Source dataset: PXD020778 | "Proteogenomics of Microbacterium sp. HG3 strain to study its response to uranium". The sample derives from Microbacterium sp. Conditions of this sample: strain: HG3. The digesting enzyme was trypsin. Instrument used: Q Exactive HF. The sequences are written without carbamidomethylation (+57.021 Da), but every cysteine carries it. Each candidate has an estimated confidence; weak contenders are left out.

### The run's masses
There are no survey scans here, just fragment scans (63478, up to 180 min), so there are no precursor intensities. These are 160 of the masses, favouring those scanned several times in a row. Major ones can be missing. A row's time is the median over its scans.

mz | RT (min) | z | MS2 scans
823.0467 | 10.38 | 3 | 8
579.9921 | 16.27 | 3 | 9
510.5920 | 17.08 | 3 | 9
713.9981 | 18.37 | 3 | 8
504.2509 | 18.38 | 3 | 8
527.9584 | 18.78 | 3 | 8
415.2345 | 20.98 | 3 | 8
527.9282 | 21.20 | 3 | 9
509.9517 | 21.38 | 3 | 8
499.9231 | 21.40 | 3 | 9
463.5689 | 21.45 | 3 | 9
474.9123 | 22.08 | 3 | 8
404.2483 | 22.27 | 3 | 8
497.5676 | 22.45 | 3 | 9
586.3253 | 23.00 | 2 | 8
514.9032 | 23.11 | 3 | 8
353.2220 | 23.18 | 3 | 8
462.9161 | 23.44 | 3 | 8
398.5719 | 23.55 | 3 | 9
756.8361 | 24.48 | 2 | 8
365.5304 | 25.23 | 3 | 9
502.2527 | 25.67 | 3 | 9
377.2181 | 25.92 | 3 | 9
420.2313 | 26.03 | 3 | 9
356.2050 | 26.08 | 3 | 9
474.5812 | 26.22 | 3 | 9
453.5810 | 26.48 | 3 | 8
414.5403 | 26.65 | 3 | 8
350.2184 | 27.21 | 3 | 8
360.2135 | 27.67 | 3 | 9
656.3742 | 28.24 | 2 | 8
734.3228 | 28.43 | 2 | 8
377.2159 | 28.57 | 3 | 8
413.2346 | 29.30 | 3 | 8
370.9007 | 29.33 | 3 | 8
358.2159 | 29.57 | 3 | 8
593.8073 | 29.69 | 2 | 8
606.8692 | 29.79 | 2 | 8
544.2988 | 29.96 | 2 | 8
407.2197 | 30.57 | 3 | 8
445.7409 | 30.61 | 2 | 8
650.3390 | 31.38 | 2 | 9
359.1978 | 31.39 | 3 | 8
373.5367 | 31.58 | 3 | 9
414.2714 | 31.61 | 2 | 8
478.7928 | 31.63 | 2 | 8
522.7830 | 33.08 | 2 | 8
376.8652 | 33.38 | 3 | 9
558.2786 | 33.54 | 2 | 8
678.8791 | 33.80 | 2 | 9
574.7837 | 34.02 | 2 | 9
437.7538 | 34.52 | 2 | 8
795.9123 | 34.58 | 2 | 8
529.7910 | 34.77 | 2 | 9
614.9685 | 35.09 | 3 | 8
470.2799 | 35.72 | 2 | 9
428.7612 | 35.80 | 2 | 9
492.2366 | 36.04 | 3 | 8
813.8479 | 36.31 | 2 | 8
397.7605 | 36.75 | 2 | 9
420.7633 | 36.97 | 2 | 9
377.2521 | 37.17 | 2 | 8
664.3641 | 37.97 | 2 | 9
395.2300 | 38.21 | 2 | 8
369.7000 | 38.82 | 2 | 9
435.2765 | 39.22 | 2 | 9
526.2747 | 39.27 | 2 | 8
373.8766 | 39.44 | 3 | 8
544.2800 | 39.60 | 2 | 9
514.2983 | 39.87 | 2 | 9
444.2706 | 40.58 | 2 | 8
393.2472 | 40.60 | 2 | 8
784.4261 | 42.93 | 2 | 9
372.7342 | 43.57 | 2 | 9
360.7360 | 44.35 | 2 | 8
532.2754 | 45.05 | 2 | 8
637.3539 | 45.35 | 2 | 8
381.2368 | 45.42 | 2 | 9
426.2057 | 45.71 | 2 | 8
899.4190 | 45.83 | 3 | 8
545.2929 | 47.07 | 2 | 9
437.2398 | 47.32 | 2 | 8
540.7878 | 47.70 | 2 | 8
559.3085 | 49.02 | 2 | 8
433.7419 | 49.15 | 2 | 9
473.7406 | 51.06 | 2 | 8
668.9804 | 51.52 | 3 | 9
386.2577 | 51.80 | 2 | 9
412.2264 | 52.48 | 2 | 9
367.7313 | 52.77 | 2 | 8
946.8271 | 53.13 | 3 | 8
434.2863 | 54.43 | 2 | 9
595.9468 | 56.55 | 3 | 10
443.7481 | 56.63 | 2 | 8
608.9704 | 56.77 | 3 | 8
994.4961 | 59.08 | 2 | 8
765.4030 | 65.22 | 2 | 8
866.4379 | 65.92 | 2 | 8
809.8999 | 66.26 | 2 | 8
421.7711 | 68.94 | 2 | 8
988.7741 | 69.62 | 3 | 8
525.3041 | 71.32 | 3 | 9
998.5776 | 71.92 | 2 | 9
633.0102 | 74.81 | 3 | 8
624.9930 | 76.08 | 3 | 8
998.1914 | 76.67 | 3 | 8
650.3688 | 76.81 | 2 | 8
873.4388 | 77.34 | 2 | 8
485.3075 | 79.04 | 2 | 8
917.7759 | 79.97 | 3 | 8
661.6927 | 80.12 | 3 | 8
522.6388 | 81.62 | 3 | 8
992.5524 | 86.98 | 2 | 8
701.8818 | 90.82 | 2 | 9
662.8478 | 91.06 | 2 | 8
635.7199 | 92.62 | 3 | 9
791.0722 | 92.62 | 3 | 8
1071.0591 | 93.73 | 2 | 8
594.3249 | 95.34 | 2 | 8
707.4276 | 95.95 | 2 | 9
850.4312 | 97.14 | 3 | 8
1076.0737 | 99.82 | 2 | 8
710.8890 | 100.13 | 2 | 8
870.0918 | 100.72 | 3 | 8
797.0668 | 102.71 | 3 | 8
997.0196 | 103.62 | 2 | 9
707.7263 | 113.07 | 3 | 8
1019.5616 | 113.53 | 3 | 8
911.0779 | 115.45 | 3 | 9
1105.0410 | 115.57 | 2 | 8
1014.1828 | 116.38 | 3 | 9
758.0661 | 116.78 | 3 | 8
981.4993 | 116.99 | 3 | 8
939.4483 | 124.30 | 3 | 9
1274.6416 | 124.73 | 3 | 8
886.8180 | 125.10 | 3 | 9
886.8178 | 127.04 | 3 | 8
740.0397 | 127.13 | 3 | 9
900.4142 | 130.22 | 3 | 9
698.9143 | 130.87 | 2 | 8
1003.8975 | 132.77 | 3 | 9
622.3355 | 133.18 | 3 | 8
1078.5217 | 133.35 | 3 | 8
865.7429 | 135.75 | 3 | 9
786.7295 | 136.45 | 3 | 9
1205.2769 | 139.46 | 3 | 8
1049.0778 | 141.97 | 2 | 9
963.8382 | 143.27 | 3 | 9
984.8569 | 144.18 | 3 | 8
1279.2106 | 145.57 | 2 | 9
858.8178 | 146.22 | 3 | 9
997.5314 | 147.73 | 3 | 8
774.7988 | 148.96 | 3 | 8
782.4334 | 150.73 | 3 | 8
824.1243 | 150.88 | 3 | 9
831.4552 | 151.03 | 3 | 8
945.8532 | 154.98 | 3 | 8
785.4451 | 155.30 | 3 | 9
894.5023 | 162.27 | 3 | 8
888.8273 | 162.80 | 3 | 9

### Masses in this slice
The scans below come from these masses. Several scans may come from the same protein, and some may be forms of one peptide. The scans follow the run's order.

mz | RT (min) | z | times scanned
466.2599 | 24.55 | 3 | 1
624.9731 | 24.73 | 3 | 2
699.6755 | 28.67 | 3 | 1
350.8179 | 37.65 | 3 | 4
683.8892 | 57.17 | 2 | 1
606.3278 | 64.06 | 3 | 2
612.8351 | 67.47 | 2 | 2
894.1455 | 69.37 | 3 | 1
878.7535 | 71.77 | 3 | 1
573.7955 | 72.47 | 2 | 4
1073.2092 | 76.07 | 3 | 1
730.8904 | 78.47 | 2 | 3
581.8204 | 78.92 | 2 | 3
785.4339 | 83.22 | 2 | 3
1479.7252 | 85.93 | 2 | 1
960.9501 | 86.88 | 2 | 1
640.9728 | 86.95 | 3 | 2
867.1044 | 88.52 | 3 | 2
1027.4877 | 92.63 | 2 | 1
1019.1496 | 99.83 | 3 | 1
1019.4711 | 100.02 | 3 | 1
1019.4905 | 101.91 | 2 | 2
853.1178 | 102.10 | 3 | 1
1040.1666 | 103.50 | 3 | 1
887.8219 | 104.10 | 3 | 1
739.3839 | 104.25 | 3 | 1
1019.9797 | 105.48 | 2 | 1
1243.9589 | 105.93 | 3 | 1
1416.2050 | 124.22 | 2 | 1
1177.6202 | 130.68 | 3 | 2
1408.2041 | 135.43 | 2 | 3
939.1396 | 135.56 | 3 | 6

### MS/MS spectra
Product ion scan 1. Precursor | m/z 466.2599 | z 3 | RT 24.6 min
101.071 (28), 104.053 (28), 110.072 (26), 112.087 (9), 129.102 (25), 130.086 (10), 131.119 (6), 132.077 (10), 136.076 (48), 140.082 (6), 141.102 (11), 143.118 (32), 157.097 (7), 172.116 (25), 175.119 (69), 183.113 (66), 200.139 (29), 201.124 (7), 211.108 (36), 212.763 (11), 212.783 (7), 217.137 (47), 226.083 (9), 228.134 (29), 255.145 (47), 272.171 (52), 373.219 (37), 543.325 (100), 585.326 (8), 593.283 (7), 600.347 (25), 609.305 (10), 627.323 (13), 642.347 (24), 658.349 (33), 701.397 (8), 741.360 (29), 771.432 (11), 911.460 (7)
Ranking:
1. LNQNRIDGLTPR, 99%
From: Protein translocase subunit SecD (secD, A0ACD4BAY9, Microbacterium maritypicum)
Labelled peaks: 175.119 = y1, 272.171 = y2, 373.219 = y3, 543.325 = y5, 658.349 = y6, 771.432 = y7, 585.326 = y10^2, 642.347 = y11^2, 228.134 = b2, 911.460 = b8, 255.145 = y2-NH3, 211.108 = b2-NH3, 609.305 = b5-NH3, 200.139 = a2, 101.071 = imm Q, 112.087 = imm R-NH3

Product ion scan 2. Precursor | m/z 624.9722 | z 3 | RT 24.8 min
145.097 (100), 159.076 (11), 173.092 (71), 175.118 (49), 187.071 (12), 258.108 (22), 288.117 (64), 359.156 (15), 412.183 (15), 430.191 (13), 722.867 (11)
Ranking:
1. TADAAAASPEAADLRESAR, 90%
Labelled peaks: 175.118 = y1, 173.092 = b2, 288.117 = b3, 359.156 = b4, 430.191 = b5, 412.183 = b5-H2O, 145.097 = a2, 159.076 = AS internal, 187.071 = AD internal, 258.108 = ADA internal

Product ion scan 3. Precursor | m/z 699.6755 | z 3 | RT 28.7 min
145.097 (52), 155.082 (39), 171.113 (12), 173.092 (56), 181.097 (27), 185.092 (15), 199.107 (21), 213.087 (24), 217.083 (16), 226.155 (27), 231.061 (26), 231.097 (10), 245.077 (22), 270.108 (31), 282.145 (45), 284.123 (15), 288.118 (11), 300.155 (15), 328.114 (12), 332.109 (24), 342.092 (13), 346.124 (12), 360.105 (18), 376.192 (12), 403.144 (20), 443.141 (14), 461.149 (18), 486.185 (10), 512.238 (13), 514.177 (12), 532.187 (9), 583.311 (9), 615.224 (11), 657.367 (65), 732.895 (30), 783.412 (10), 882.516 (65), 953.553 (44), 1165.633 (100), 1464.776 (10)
Ranking:
1. ATDDQ(+0.98)TPTTPDAPKPALGGSR, 98%
Labelled peaks: 376.192 = y4, 657.367 = y7, 882.516 = y9, 953.553 = y10, 1165.633 = y12, 583.311 = y12^2, 1464.776 = y15, 732.895 = y15^2, 783.412 = y16^2, 173.092 = b2, 288.118 = b3, 403.144 = b4, 532.187 = b5, 155.082 = b2-H2O, 270.108 = b3-H2O, 514.177 = b5-H2O, 615.224 = b6-H2O, 145.097 = a2, 171.113 = LG internal, 181.097 = TP-H2O internal, 185.092 = PD-CO internal, 199.107 = TP internal, 213.087 = PD internal, 217.083 = TD internal, 226.155 = PK internal, 231.061 = DD internal, 231.097 = Q(+0.98)T internal, 245.077 = DQ(+0.98) internal, 282.145 = TPT-H2O internal, 284.123 = PDA internal, 300.155 = TPT internal, 328.114 = DQ(+0.98)T-H2O internal, 332.109 = TDD internal, 346.124 = DQ(+0.98)T internal, 360.105 = DDQ(+0.98) internal, 461.149 = TDDQ(+0.98) internal

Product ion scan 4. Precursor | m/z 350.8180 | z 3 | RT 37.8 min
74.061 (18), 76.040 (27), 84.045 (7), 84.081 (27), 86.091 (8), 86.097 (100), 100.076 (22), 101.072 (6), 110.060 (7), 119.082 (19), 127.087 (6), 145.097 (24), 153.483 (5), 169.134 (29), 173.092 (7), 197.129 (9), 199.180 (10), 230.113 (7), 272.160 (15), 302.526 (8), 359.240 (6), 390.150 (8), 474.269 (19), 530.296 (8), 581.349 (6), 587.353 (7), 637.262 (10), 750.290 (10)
Ranking:
1. DAYDVADQPG, 90%
Labelled peaks: 76.040 = y1, 173.092 = y2, 750.290 = b7, 84.045 = imm Q-NH3, 101.072 = imm Q

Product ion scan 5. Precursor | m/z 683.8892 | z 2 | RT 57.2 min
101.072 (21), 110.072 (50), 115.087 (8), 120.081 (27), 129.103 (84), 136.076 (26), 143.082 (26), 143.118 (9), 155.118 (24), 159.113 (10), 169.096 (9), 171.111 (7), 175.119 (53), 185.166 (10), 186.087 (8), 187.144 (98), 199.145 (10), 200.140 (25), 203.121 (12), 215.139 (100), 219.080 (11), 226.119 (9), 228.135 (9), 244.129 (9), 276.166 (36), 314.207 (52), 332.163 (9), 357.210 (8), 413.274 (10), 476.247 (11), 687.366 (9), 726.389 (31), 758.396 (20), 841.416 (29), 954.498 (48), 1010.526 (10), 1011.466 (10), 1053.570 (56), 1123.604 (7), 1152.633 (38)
Ranking:
1. TLVVLDHLAETR, 99%
Labelled peaks: 175.119 = y1, 276.166 = y2, 476.247 = y4, 726.389 = y6, 841.416 = y7, 954.498 = y8, 1053.570 = y9, 1152.633 = y10, 215.139 = b2, 314.207 = b3, 413.274 = b4, 187.144 = a2, 199.145 = VV internal, 110.072 = imm H

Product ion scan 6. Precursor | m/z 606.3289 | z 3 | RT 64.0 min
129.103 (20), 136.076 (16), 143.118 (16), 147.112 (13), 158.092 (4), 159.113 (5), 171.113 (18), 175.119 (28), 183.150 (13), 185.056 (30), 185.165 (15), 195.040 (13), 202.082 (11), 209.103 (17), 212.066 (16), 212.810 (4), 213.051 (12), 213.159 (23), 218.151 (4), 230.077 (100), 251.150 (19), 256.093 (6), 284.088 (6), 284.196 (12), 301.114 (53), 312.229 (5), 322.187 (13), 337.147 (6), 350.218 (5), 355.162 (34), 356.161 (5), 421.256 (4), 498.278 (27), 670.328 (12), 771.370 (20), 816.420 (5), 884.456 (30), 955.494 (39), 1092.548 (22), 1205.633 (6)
Ranking:
1. DNAVLVLHALTGDSHVR, 85%
2. DNAVIVLHALTGDSHVR, 15%
From: Homoserine O-acetyltransferase (metXA, A0AAD3X5Y3, Microbacterium maritypicum)
Labelled peaks (best match): 175.119 = y1, 498.278 = y4, 670.328 = y6, 771.370 = y7, 884.456 = y8, 955.494 = y9, 1092.548 = y10, 1205.633 = y11, 230.077 = b2, 301.114 = b3, 158.092 = y1-NH3, 212.066 = b2-H2O, 213.051 = b2-NH3, 284.088 = b3-NH3, 202.082 = a2, 143.118 = AV-CO internal, 171.113 = AV internal, 185.165 = VL-CO internal, 209.103 = HA internal, 213.159 = VL internal, 251.150 = LH internal, 284.196 = AVL internal, 312.229 = VLV internal, 322.187 = LHA internal, 350.218 = VLH internal, 421.256 = VLHA internal

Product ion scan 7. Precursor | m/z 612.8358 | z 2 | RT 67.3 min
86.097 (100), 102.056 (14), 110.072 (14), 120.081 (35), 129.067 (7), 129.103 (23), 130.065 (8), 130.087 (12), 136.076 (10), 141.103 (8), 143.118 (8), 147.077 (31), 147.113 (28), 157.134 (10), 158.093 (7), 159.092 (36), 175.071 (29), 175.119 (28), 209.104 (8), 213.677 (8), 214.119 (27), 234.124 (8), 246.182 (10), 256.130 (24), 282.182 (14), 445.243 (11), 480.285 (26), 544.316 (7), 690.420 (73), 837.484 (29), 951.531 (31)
Ranking:
1. SSVNFPIAYVK, 99%
From: Uncharacterized protein (MLI01_31650, A0A4Y4BCW4, Microbacterium maritypicum)
Labelled peaks: 147.113 = y1, 246.182 = y2, 480.285 = y4, 690.420 = y6, 837.484 = y7, 951.531 = y8, 175.071 = b2, 129.103 = y1-H2O, 130.087 = y1-NH3, 256.130 = b3-H2O, 147.077 = a2, 214.119 = VN internal, 282.182 = PIA internal, 445.243 = PIAY internal, 544.316 = PIAYV internal, 86.097 = imm L/I, 120.081 = imm F, 136.076 = imm Y

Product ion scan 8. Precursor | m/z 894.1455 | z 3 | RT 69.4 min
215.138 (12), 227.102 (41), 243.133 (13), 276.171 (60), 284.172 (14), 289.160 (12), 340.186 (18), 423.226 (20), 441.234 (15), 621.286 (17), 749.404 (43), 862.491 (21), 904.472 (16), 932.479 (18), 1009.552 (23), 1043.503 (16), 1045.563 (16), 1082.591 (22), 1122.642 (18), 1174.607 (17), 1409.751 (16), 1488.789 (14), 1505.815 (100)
Ranking:
1. FKSEEPELTLPASGALFIHQSLHK with an M+1 precursor, 90%
Labelled peaks: 284.172 = y2, 749.404 = y6, 862.491 = y7, 1009.552 = y8, 1122.642 = y9, 1505.815 = y14, 276.171 = b2, 621.286 = b5, 1174.607 = b10, 1488.789 = y14-NH3, 1043.503 = b9-H2O, 215.138 = LT internal, 227.102 = EP internal, 243.133 = EL internal, 340.186 = PEL internal, 441.234 = PELT internal

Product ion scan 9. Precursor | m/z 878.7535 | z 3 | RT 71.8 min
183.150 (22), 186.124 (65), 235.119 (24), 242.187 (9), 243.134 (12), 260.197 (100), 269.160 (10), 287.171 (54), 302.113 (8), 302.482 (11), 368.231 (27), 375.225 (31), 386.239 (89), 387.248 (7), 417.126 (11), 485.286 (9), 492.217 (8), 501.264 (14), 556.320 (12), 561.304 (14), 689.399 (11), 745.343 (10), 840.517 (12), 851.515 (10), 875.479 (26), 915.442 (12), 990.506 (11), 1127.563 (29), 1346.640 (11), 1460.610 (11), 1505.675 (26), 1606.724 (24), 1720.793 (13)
Ranking:
1. TGKVDEDGILTCSMHDWKWDLK, 99%
Labelled peaks: 260.197 = y2, 375.225 = y3, 561.304 = y4, 689.399 = y5, 875.479 = y6, 990.506 = y7, 1127.563 = y8, 1505.675 = y11, 1606.724 = y12, 287.171 = b3, 386.239 = b4, 501.264 = b5, 745.343 = b7, 915.442 = b9, 242.187 = y2-H2O, 269.160 = b3-H2O, 368.231 = b4-H2O, 186.124 = GK internal, 302.113 = DW internal, 417.126 = DEDG internal

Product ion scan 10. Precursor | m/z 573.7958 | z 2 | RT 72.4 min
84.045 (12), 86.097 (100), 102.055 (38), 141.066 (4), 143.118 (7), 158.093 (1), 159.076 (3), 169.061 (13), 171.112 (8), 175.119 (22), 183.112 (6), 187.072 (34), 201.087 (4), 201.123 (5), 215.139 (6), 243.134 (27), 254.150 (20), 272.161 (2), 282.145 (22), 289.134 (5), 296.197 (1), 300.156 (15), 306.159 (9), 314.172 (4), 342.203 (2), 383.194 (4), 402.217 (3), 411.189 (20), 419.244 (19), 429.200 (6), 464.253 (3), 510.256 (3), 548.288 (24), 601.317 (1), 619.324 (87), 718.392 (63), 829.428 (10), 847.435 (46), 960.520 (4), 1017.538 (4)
Ranking:
1. EGLEVAELMR, 99%
Labelled peaks: 175.119 = y1, 306.159 = y2, 419.244 = y3, 548.288 = y4, 619.324 = y5, 718.392 = y6, 847.435 = y7, 960.520 = y8, 1017.538 = y9, 187.072 = b2, 300.156 = b3, 429.200 = b4, 158.093 = y1-NH3, 289.134 = y2-NH3, 402.217 = y3-NH3, 601.317 = y5-H2O, 829.428 = y7-H2O, 169.061 = b2-H2O, 282.145 = b3-H2O, 411.189 = b4-H2O, 510.256 = b5-H2O, 102.055 = a1, 159.076 = a2, 272.161 = a3, 143.118 = GL-CO internal, 171.112 = GL internal, 201.087 = AE internal, 215.139 = LE-CO internal, 243.134 = LE internal, 314.172 = AEL internal, 342.203 = LEV internal, 84.045 = imm E-H2O, 86.097 = imm L/I

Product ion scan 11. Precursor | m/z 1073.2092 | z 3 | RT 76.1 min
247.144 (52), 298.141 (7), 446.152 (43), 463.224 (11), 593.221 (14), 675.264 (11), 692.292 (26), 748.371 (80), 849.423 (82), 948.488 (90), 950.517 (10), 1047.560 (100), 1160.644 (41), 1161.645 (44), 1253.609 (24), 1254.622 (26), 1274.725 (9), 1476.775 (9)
Ranking:
1. VFTDNDPEASTRPLAQSDIIVVTPYNAQR, 90%
Labelled peaks: 748.371 = y6, 849.423 = y7, 948.488 = y8, 1047.560 = y9, 1160.644 = y10, 247.144 = b2, 463.224 = b4, 692.292 = b6, 675.264 = b6-NH3, 298.141 = PEA internal, 446.152 = TDND internal, 1161.645 = y10 isotope

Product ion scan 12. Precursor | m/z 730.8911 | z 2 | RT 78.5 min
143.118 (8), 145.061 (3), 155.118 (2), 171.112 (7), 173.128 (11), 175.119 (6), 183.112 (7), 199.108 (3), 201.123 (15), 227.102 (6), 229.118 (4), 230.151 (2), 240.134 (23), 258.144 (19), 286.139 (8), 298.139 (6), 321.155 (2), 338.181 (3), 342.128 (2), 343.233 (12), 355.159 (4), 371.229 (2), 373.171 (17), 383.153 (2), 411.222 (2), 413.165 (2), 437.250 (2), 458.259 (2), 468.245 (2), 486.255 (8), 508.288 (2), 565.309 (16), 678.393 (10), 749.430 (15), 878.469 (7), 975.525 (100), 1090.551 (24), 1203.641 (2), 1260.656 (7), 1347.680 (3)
Ranking:
1. LSGLDPEALGAVYR, 99%
From: Protein translocase subunit SecD (secD, A0ACD4BAY9, Microbacterium maritypicum)
Labelled peaks: 175.119 = y1, 338.181 = y2, 437.250 = y3, 508.288 = y4, 565.309 = y5, 678.393 = y6, 749.430 = y7, 878.469 = y8, 975.525 = y9, 1090.551 = y10, 1203.641 = y11, 1260.656 = y12, 1347.680 = y13, 201.123 = b2, 258.144 = b3, 371.229 = b4, 486.255 = b5, 321.155 = y2-NH3, 183.112 = b2-H2O, 240.134 = b3-H2O, 468.245 = b5-H2O, 173.128 = a2, 230.151 = a3, 343.233 = a4, 458.259 = a5, 143.118 = GL-CO internal, 145.061 = SG internal, 171.112 = GL internal, 199.108 = PE-CO internal, 227.102 = PE internal, 229.118 = LD internal, 286.139 = GLD internal, 298.139 = PEA internal, 342.128 = DPE internal, 373.171 = SGLD internal, 411.222 = PEAL internal, 413.165 = DPEA internal

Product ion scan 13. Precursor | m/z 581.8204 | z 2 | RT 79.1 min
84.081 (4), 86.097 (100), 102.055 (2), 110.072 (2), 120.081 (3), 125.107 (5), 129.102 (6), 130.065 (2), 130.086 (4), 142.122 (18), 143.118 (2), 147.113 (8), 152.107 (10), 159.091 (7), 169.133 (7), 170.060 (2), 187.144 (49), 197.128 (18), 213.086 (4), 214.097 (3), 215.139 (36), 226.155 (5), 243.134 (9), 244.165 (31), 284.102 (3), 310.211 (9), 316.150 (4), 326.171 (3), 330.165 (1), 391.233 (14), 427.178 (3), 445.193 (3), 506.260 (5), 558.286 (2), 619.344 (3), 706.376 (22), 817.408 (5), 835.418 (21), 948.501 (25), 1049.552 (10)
Ranking:
1. LTLESLDFPK, 99%
Labelled peaks: 147.113 = y1, 244.165 = y2, 391.233 = y3, 506.260 = y4, 619.344 = y5, 706.376 = y6, 835.418 = y7, 948.501 = y8, 1049.552 = y9, 215.139 = b2, 129.102 = y1-H2O, 130.086 = y1-NH3, 226.155 = y2-H2O, 817.408 = y7-H2O, 197.128 = b2-H2O, 310.211 = b3-H2O, 187.144 = a2, 243.134 = LE internal, 316.150 = SLD internal, 330.165 = LES internal, 445.193 = ESLD internal, 84.081 = imm K-NH3, 86.097 = imm L/I, 102.055 = imm E, 120.081 = imm F

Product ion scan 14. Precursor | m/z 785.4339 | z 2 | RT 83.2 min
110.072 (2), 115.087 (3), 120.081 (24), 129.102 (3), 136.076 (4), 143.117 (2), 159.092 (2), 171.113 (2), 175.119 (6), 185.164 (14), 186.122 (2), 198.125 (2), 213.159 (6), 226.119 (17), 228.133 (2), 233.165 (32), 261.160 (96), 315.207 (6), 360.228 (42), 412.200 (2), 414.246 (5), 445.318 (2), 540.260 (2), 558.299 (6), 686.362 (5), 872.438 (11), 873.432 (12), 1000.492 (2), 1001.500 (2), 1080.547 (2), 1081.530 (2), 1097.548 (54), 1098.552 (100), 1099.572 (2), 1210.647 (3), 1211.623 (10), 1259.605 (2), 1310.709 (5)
Ranking:
1. FLVIPQWQGSPAAR, 99%
Labelled peaks: 175.119 = y1, 414.246 = y4, 558.299 = y6, 686.362 = y7, 872.438 = y8, 1000.492 = y9, 1097.548 = y10, 261.160 = b2, 360.228 = b3, 233.165 = a2, 185.164 = LV-CO internal, 198.125 = PQ-CO internal, 213.159 = LV internal, 226.119 = PQ internal, 412.200 = PQW internal, 540.260 = PQWQ internal, 120.081 = imm F, 159.092 = imm W, 1001.500 = y9 isotope

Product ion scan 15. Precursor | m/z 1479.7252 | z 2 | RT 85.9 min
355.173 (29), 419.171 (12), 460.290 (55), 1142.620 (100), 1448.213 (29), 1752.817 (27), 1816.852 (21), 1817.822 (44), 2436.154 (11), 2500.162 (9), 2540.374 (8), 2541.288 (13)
Ranking:
1. RM(+15.99)DSLLTSTYSSETLDGVLSPNDTLAR, 30%
2. RM(+15.99)DSILTSTYSSETLDGVLSPNDTLAR, 30%
Labelled peaks (best match): 460.290 = y4, 1142.620 = y11, 419.171 = b3, 1816.852 = b16, 355.173 = b3-CH4SO, 1752.817 = b16-CH4SO

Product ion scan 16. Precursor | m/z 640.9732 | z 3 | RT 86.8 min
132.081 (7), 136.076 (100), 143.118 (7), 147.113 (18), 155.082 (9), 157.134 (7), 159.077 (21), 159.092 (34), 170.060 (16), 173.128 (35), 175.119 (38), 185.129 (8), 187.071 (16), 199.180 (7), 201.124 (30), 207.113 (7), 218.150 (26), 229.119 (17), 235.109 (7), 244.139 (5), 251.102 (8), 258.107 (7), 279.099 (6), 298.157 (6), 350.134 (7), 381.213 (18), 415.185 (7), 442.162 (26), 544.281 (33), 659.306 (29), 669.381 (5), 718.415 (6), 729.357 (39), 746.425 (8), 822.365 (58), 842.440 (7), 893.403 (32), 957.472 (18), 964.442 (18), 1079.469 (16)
Ranking:
1. WKVDEALDAAYDYYAK, 99%
Labelled peaks: 147.113 = y1, 218.150 = y2, 381.213 = y3, 544.281 = y4, 659.306 = y5, 822.365 = y6, 893.403 = y7, 964.442 = y8, 1079.469 = y9, 729.357 = b6, 842.440 = b7, 957.472 = b8, 201.124 = y2-NH3, 298.157 = b2-NH3, 157.134 = AL-CO internal, 159.077 = DA-CO internal, 185.129 = AL internal, 187.071 = DA internal, 207.113 = AY-CO internal, 229.119 = LD internal, 235.109 = AY internal, 251.102 = YD-CO internal, 258.107 = DAA internal, 279.099 = YD internal, 350.134 = AYD internal, 415.185 = VDEA internal, 442.162 = YDY internal, 136.076 = imm Y, 159.092 = imm W

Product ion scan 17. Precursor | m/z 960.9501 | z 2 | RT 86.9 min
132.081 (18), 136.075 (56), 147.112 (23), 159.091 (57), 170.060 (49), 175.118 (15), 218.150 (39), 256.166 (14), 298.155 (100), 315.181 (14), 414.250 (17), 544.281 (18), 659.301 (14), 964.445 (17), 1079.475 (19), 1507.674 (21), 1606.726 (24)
The same neutral mass as scan 16, at another charge and at about the same time. Shared peaks include that scan's y1, y2, y4, y5, y8 and y9.
Ranking:
1. WKVDEALDAAYDYYAK, 90%
Labelled peaks: 147.112 = y1, 218.150 = y2, 544.281 = y4, 659.301 = y5, 964.445 = y8, 1079.475 = y9, 1507.674 = y13, 1606.726 = y14, 315.181 = b2, 414.250 = b3, 298.155 = b2-NH3, 136.075 = imm Y, 159.091 = imm W

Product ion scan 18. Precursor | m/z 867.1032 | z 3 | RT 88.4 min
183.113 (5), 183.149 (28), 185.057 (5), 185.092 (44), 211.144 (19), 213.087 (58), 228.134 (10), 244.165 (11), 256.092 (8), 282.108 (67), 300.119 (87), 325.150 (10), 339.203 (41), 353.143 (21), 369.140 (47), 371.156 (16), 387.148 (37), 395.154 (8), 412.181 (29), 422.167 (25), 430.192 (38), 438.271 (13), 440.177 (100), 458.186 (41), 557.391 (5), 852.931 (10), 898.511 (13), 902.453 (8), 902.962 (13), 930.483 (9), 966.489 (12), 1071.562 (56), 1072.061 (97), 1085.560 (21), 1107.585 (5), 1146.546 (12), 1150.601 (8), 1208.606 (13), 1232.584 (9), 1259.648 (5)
Ranking:
1. SPDSAPLQVMACENAIGATELLRR, 90%
Labelled peaks: 557.391 = y4, 852.931 = y15^2, 902.453 = y16^2, 966.489 = y17^2, 1071.562 = y19^2, 1150.601 = y21^2, 185.092 = b2, 300.119 = b3, 387.148 = b4, 458.186 = b5, 898.511 = y8-NH3, 282.108 = b3-H2O, 369.140 = b4-H2O, 440.177 = b5-H2O, 430.192 = a5, 183.149 = PL-CO internal, 211.144 = PL internal, 213.087 = PD internal, 228.134 = QV internal, 339.203 = PLQ internal, 371.156 = PDSA internal, 438.271 = PLQV internal, 902.962 = y16^2 isotope, 1072.061 = y19^2 isotope

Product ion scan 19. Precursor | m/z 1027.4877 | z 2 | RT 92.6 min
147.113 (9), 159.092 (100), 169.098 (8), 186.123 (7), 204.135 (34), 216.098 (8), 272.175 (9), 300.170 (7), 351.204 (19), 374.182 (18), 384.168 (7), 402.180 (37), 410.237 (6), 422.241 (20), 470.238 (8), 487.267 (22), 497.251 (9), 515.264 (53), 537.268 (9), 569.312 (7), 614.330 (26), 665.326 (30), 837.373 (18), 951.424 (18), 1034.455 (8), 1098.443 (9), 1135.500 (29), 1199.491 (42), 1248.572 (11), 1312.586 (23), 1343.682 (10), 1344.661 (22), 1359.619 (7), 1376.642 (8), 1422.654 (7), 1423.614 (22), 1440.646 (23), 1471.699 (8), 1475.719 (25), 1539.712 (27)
Ranking:
1. SGAWLVQLTM(+15.99)NGDGADAFGK, 99%
From: Protein translocase subunit SecD (secD, A0ACD4BAY9, Microbacterium maritypicum)
Labelled peaks: 147.113 = y1, 204.135 = y2, 351.204 = y3, 422.241 = y4, 537.268 = y5, 665.326 = y7, 837.373 = y9, 951.424 = y10, 1098.443 = y11, 1199.491 = y12, 1312.586 = y13, 1440.646 = y14, 1539.712 = y15, 216.098 = b3, 402.180 = b4, 515.264 = b5, 614.330 = b6, 186.123 = y2-H2O, 1034.455 = y11-CH4SO, 1135.500 = y12-CH4SO, 1376.642 = y14-CH4SO, 1423.614 = y14-NH3, 1475.719 = y15-CH4SO, 384.168 = b4-H2O, 497.251 = b5-H2O, 374.182 = a4, 487.267 = a5, 272.175 = WL-CO internal, 300.170 = WL internal, 159.092 = imm W

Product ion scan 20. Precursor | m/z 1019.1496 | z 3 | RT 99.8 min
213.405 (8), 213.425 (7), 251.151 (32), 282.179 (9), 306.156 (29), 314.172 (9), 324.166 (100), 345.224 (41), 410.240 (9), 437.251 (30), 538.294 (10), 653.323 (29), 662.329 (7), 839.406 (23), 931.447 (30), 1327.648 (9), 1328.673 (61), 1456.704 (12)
Ranking:
1. SVHLTDWPDEAQFPAADEIRDAMDAVR, 90%
Labelled peaks: 345.224 = y3, 662.329 = y6, 324.166 = b3, 437.251 = b4, 538.294 = b5, 653.323 = b6, 839.406 = b7, 306.156 = b3-H2O, 251.151 = HL internal

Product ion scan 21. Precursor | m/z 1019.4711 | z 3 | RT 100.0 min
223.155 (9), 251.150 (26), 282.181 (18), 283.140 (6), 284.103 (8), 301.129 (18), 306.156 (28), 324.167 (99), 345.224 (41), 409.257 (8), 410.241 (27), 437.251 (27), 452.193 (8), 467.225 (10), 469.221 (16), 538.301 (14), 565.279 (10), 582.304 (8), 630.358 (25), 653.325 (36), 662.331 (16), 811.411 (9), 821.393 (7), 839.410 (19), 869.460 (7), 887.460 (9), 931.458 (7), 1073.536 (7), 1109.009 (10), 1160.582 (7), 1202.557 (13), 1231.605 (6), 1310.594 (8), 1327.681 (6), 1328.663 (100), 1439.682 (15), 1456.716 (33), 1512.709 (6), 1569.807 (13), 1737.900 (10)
Relative to scan 20, the neutral mass is about 0.96 Da heavier. The peaks in common include scan 20's b3, b4, b5, b6, b7, y3 and y6.
Ranking:
1. SVHLTDWPDEAQ(+0.98)FPAADEIRDAMDAVR, 75%
Labelled peaks: 345.224 = y3, 662.331 = y6, 467.225 = y8^2, 1202.557 = y21^2, 1310.594 = y23^2, 324.167 = b3, 437.251 = b4, 538.301 = b5, 653.325 = b6, 839.410 = b7, 1512.709 = y14-NH3, 306.156 = b3-H2O, 821.393 = b7-H2O, 409.257 = a4, 811.411 = a7, 223.155 = HL-CO internal, 251.150 = HL internal

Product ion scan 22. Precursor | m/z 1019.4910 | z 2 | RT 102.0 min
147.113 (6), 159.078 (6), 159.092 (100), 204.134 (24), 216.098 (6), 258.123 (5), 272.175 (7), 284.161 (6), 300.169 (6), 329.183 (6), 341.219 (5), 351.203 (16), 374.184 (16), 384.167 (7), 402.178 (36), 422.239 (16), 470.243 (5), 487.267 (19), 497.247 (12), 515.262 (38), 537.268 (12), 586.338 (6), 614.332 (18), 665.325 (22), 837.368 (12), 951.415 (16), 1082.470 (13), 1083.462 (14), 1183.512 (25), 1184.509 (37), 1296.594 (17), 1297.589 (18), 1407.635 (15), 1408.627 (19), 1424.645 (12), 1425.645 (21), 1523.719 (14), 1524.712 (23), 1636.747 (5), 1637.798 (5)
Compared with scan 19, the neutral mass is about 15.99 Da lighter. The peaks in common include that scan's y1, y2, y3, y4, y5, y7, y9 and y10. Shifted by that mass: that scan's y11 to 1082.470, y12 to 1183.512, y13 to 1296.594, y14 to 1424.645, y15 to 1523.719.
Ranking:
1. SGAWLVQLTMNGDGADAFGK, 99%
From: Protein translocase subunit SecD (secD, A0ACD4BAY9, Microbacterium maritypicum)
Labelled peaks: 147.113 = y1, 204.134 = y2, 351.203 = y3, 422.239 = y4, 537.268 = y5, 665.325 = y7, 837.368 = y9, 951.415 = y10, 1082.470 = y11, 1183.512 = y12, 1296.594 = y13, 1424.645 = y14, 1523.719 = y15, 216.098 = b3, 402.178 = b4, 515.262 = b5, 614.332 = b6, 1407.635 = y14-NH3, 384.167 = b4-H2O, 497.247 = b5-H2O, 374.184 = a4, 487.267 = a5, 586.338 = a6, 258.123 = AW internal, 272.175 = WL-CO internal, 300.169 = WL internal, 341.219 = LVQ internal, 159.092 = imm W, 1297.589 = y13 isotope, 1408.627 = y14-NH3 isotope, 1524.712 = y15 isotope

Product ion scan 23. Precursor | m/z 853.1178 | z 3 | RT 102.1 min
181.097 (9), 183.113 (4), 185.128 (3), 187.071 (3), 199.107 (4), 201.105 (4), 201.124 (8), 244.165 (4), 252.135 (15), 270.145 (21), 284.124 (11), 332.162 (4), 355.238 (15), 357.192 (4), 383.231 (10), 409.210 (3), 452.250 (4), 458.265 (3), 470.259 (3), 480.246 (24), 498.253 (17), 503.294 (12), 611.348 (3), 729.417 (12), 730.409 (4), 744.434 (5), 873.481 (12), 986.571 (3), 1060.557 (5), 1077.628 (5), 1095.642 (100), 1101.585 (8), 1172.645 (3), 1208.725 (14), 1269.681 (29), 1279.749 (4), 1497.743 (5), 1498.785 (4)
Ranking:
1. MKGWLIPAYPMPADLEQITVQR, 90%
From: Glutamate decarboxylase (F6W70_06305, A0AAD3X4B0, Microbacterium maritypicum)
Labelled peaks: 503.294 = y4, 744.434 = y6, 873.481 = y7, 986.571 = y8, 1101.585 = y9, 1172.645 = y10, 1269.681 = y11, 729.417 = b6, 1060.557 = b9, 284.124 = PAD internal, 332.162 = PAY internal, 357.192 = GWL internal

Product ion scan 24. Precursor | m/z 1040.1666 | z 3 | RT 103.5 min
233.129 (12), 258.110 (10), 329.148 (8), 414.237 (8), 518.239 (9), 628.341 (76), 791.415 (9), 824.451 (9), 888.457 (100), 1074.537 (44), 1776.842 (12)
Ranking:
1. IAEGAPTIAPYWAGPDSCSVWPYPPTGTR with an M+1 precursor, 60%
Labelled peaks: 628.341 = y6, 888.457 = y8, 1074.537 = y9, 824.451 = b9, 258.110 = AEG internal, 329.148 = AEGA internal, 518.239 = APYW internal

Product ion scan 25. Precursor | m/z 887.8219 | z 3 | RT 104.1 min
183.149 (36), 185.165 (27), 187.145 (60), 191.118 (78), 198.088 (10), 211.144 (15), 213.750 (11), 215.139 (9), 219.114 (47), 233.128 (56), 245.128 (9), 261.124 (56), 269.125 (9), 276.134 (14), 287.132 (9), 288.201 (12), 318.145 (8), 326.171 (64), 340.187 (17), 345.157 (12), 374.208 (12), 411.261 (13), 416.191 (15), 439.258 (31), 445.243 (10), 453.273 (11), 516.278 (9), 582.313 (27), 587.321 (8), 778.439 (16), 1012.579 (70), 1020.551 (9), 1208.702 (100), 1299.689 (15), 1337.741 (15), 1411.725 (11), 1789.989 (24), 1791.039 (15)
Ranking:
1. AFGSAPIDLPLELEPVPGAEKLELR, 90%
Labelled peaks: 288.201 = y2, 1012.579 = y9, 1208.702 = y11, 1337.741 = y12, 1789.989 = y16, 219.114 = b2, 276.134 = b3, 345.157 = b4-H2O, 416.191 = b5-H2O, 191.118 = a2, 326.171 = PID internal, 340.187 = PLE internal, 439.258 = PIDL internal, 453.273 = LPLE internal, 582.313 = PLELE internal

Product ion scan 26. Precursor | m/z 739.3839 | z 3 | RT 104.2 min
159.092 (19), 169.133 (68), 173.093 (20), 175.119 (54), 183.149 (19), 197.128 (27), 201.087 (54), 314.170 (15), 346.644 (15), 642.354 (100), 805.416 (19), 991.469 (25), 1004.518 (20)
Ranking:
1. AELVGIEQQLMAQYPALADR, 90%
Labelled peaks: 175.119 = y1, 642.354 = y6, 805.416 = y7, 1004.518 = y9, 201.087 = b2, 314.170 = b3, 173.093 = a2

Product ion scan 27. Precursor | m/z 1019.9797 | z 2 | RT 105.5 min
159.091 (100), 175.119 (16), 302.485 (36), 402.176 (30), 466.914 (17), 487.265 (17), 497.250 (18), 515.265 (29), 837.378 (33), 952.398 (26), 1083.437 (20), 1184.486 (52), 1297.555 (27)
Relative to scan 22, this peptide measures about 0.98 Da heavier. Shared peaks include that scan's b4, b5 and y9. Shifted by that mass: scan 22's y10 to 952.398, y11 to 1083.437, y12 to 1184.486.
Ranking:
1. SGAWLVQLTMN(+0.98)GDGADAFGK, 90%
From: Protein translocase subunit SecD (secD, A0ACD4BAY9, Microbacterium maritypicum)
Labelled peaks: 837.378 = y9, 952.398 = y10, 1083.437 = y11, 1184.486 = y12, 402.176 = b4, 515.265 = b5, 497.250 = b5-H2O, 487.265 = a5, 159.091 = imm W

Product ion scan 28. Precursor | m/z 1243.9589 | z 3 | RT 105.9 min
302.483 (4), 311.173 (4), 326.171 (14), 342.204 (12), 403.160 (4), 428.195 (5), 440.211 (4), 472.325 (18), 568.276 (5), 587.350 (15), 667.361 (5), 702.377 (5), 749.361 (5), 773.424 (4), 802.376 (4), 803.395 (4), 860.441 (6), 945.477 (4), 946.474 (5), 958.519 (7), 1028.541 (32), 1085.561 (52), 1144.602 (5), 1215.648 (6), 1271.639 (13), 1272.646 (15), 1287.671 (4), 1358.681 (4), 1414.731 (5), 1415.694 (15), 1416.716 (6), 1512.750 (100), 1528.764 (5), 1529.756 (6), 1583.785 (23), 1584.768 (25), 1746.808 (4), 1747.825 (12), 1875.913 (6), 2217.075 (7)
Ranking: unassigned
Some peaks fit a peptide that may have been co-isolated: ILDPVEKYWAAEGGPVEQYAPGSWGPASADDLLAR (3+), giving 342.204 = b3, 472.325 = y4, 587.350 = y5, 702.377 = y6, 958.519 = b8, 1028.541 = y10, 1085.561 = y11, 1144.602 = b9, 1215.648 = b10, 1271.639 = y12, 1415.694 = y14, 1512.750 = y15, 1529.756 = b14, 1583.785 = y16, 2217.075 = b20

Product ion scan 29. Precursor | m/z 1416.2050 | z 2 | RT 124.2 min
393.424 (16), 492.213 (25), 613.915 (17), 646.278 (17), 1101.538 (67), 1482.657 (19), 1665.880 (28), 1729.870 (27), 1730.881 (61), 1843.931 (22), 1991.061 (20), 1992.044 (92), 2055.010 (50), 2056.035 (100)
Ranking:
1. IADAYAATPDLPVLM(+15.99)TAPYFAEAFTR, 60%
Labelled peaks: 1101.538 = y9, 1729.870 = y15, 2055.010 = y18, 1730.881 = b17

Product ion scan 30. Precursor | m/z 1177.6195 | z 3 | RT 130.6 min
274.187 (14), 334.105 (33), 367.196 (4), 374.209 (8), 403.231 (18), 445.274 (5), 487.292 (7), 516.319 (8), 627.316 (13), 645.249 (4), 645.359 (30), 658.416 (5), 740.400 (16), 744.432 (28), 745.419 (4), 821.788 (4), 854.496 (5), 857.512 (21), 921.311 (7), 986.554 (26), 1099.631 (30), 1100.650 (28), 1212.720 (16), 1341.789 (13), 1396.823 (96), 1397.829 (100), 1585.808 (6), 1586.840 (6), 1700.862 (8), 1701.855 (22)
Ranking: none found

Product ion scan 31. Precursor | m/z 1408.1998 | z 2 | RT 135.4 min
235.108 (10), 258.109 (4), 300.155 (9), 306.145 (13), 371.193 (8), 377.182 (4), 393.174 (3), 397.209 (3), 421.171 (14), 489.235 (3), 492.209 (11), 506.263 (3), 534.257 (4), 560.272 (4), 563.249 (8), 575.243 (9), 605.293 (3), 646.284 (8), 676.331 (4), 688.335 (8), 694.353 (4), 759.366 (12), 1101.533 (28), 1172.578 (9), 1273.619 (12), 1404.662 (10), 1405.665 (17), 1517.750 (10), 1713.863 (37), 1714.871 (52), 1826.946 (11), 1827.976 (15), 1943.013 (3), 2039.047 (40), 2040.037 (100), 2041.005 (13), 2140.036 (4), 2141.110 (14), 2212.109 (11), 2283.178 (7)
Ranking:
1. IADAYAATPDLPVLMTAPYFAEAFTR, 99%
Labelled peaks: 694.353 = y6, 1101.533 = y9, 1172.578 = y10, 1273.619 = y11, 1404.662 = y12, 1517.750 = y13, 759.366 = y13^2, 1713.863 = y15, 1826.946 = y16, 2039.047 = y18, 300.155 = b3, 371.193 = b4, 534.257 = b5, 605.293 = b6, 676.331 = b7, 1714.871 = b17, 506.263 = a5, 235.108 = AY internal, 258.109 = ADA internal, 306.145 = AYA internal, 377.182 = AYAA internal, 421.171 = ADAY internal, 1405.665 = y12 isotope

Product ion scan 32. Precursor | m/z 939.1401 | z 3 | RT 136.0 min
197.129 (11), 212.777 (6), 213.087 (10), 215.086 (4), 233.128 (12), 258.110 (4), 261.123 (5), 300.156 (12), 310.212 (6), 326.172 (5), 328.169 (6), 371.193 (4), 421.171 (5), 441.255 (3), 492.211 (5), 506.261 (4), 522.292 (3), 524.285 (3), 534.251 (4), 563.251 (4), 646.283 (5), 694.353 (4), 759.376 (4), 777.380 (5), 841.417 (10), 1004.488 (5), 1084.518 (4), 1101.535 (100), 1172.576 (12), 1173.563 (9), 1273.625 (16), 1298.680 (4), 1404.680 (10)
The same neutral mass as scan 31, in a different charge state. The peaks in common include that scan's b4, b5, y6, y9, y10, y11, y12 and y13^2.
Ranking:
1. IADAYAATPDLPVLMTAPYFAEAFTR, 90%
Labelled peaks: 694.353 = y6, 841.417 = y7, 1004.488 = y8, 1101.535 = y9, 1172.576 = y10, 1273.625 = y11, 1404.680 = y12, 759.376 = y13^2, 300.156 = b3, 371.193 = b4, 534.251 = b5, 777.380 = b8, 1298.680 = b13, 1084.518 = b11-H2O, 506.261 = a5, 197.129 = PV internal, 213.087 = PD internal, 233.128 = PY-CO internal, 258.110 = ADA internal, 261.123 = PY internal, 310.212 = LPV internal, 326.172 = PDL internal, 421.171 = ADAY internal, 441.255 = PVLM internal, 522.292 = PDLPV internal

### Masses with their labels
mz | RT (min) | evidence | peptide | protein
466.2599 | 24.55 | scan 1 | LNQNRIDGLTPR | secD
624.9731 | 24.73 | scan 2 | TADAAAASPEAADLRESAR | -
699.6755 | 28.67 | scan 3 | ATDDQ(+0.98)TPTTPDAPKPALGGSR | -
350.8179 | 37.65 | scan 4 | DAYDVADQPG | -
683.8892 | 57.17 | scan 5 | TLVVLDHLAETR | -
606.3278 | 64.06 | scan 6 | DNAVLVLHALTGDSHVR | metXA
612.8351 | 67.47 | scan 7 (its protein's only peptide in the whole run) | SSVNFPIAYVK | Uncharacterized protein (A0A4Y4BCW4) (rests on one peptide)
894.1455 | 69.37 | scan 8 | FKSEEPELTLPASGALFIHQSLHK with an M+1 precursor | -
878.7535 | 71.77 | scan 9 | TGKVDEDGILTCSMHDWKWDLK | -
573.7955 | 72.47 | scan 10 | EGLEVAELMR | -
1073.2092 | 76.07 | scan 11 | VFTDNDPEASTRPLAQSDIIVVTPYNAQR | -
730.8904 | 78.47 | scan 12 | LSGLDPEALGAVYR | secD
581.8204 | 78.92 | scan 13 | LTLESLDFPK | -
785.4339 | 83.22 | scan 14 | FLVIPQWQGSPAAR | -
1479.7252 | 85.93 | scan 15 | RM(+15.99)DSLLTSTYSSETLDGVLSPNDTLAR (only a guess) | -
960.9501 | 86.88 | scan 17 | WKVDEALDAAYDYYAK | -
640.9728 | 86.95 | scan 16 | WKVDEALDAAYDYYAK | -
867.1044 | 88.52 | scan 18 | SPDSAPLQVMACENAIGATELLRR | -
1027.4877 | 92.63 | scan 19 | SGAWLVQLTM(+15.99)NGDGADAFGK | secD
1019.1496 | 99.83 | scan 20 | SVHLTDWPDEAQFPAADEIRDAMDAVR | -
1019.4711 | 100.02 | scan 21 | SVHLTDWPDEAQ(+0.98)FPAADEIRDAMDAVR (uncertain) | -
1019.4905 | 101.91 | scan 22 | SGAWLVQLTMNGDGADAFGK | secD
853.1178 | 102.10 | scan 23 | MKGWLIPAYPMPADLEQITVQR | Glutamate decarboxylase (A0AAD3X4B0)
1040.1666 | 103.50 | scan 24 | IAEGAPTIAPYWAGPDSCSVWPYPPTGTR with an M+1 precursor (uncertain) | -
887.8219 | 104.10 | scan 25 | AFGSAPIDLPLELEPVPGAEKLELR | -
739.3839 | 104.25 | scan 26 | AELVGIEQQLMAQYPALADR | -
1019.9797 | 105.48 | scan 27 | SGAWLVQLTMN(+0.98)GDGADAFGK | secD
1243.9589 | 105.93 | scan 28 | no label | -
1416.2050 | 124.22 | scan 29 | IADAYAATPDLPVLM(+15.99)TAPYFAEAFTR (uncertain) | -
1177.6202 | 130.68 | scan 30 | no label | -
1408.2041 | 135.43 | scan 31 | IADAYAATPDLPVLMTAPYFAEAFTR | -
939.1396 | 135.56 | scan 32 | IADAYAATPDLPVLMTAPYFAEAFTR | -

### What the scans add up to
- Scans 1, 12, 19, 22 and 27: 3 peptides of Protein translocase subunit SecD (secD, A0ACD4BAY9, Microbacterium maritypicum). These scans cover residues 240-259, 264-275 and 514-527 of its 582 residues.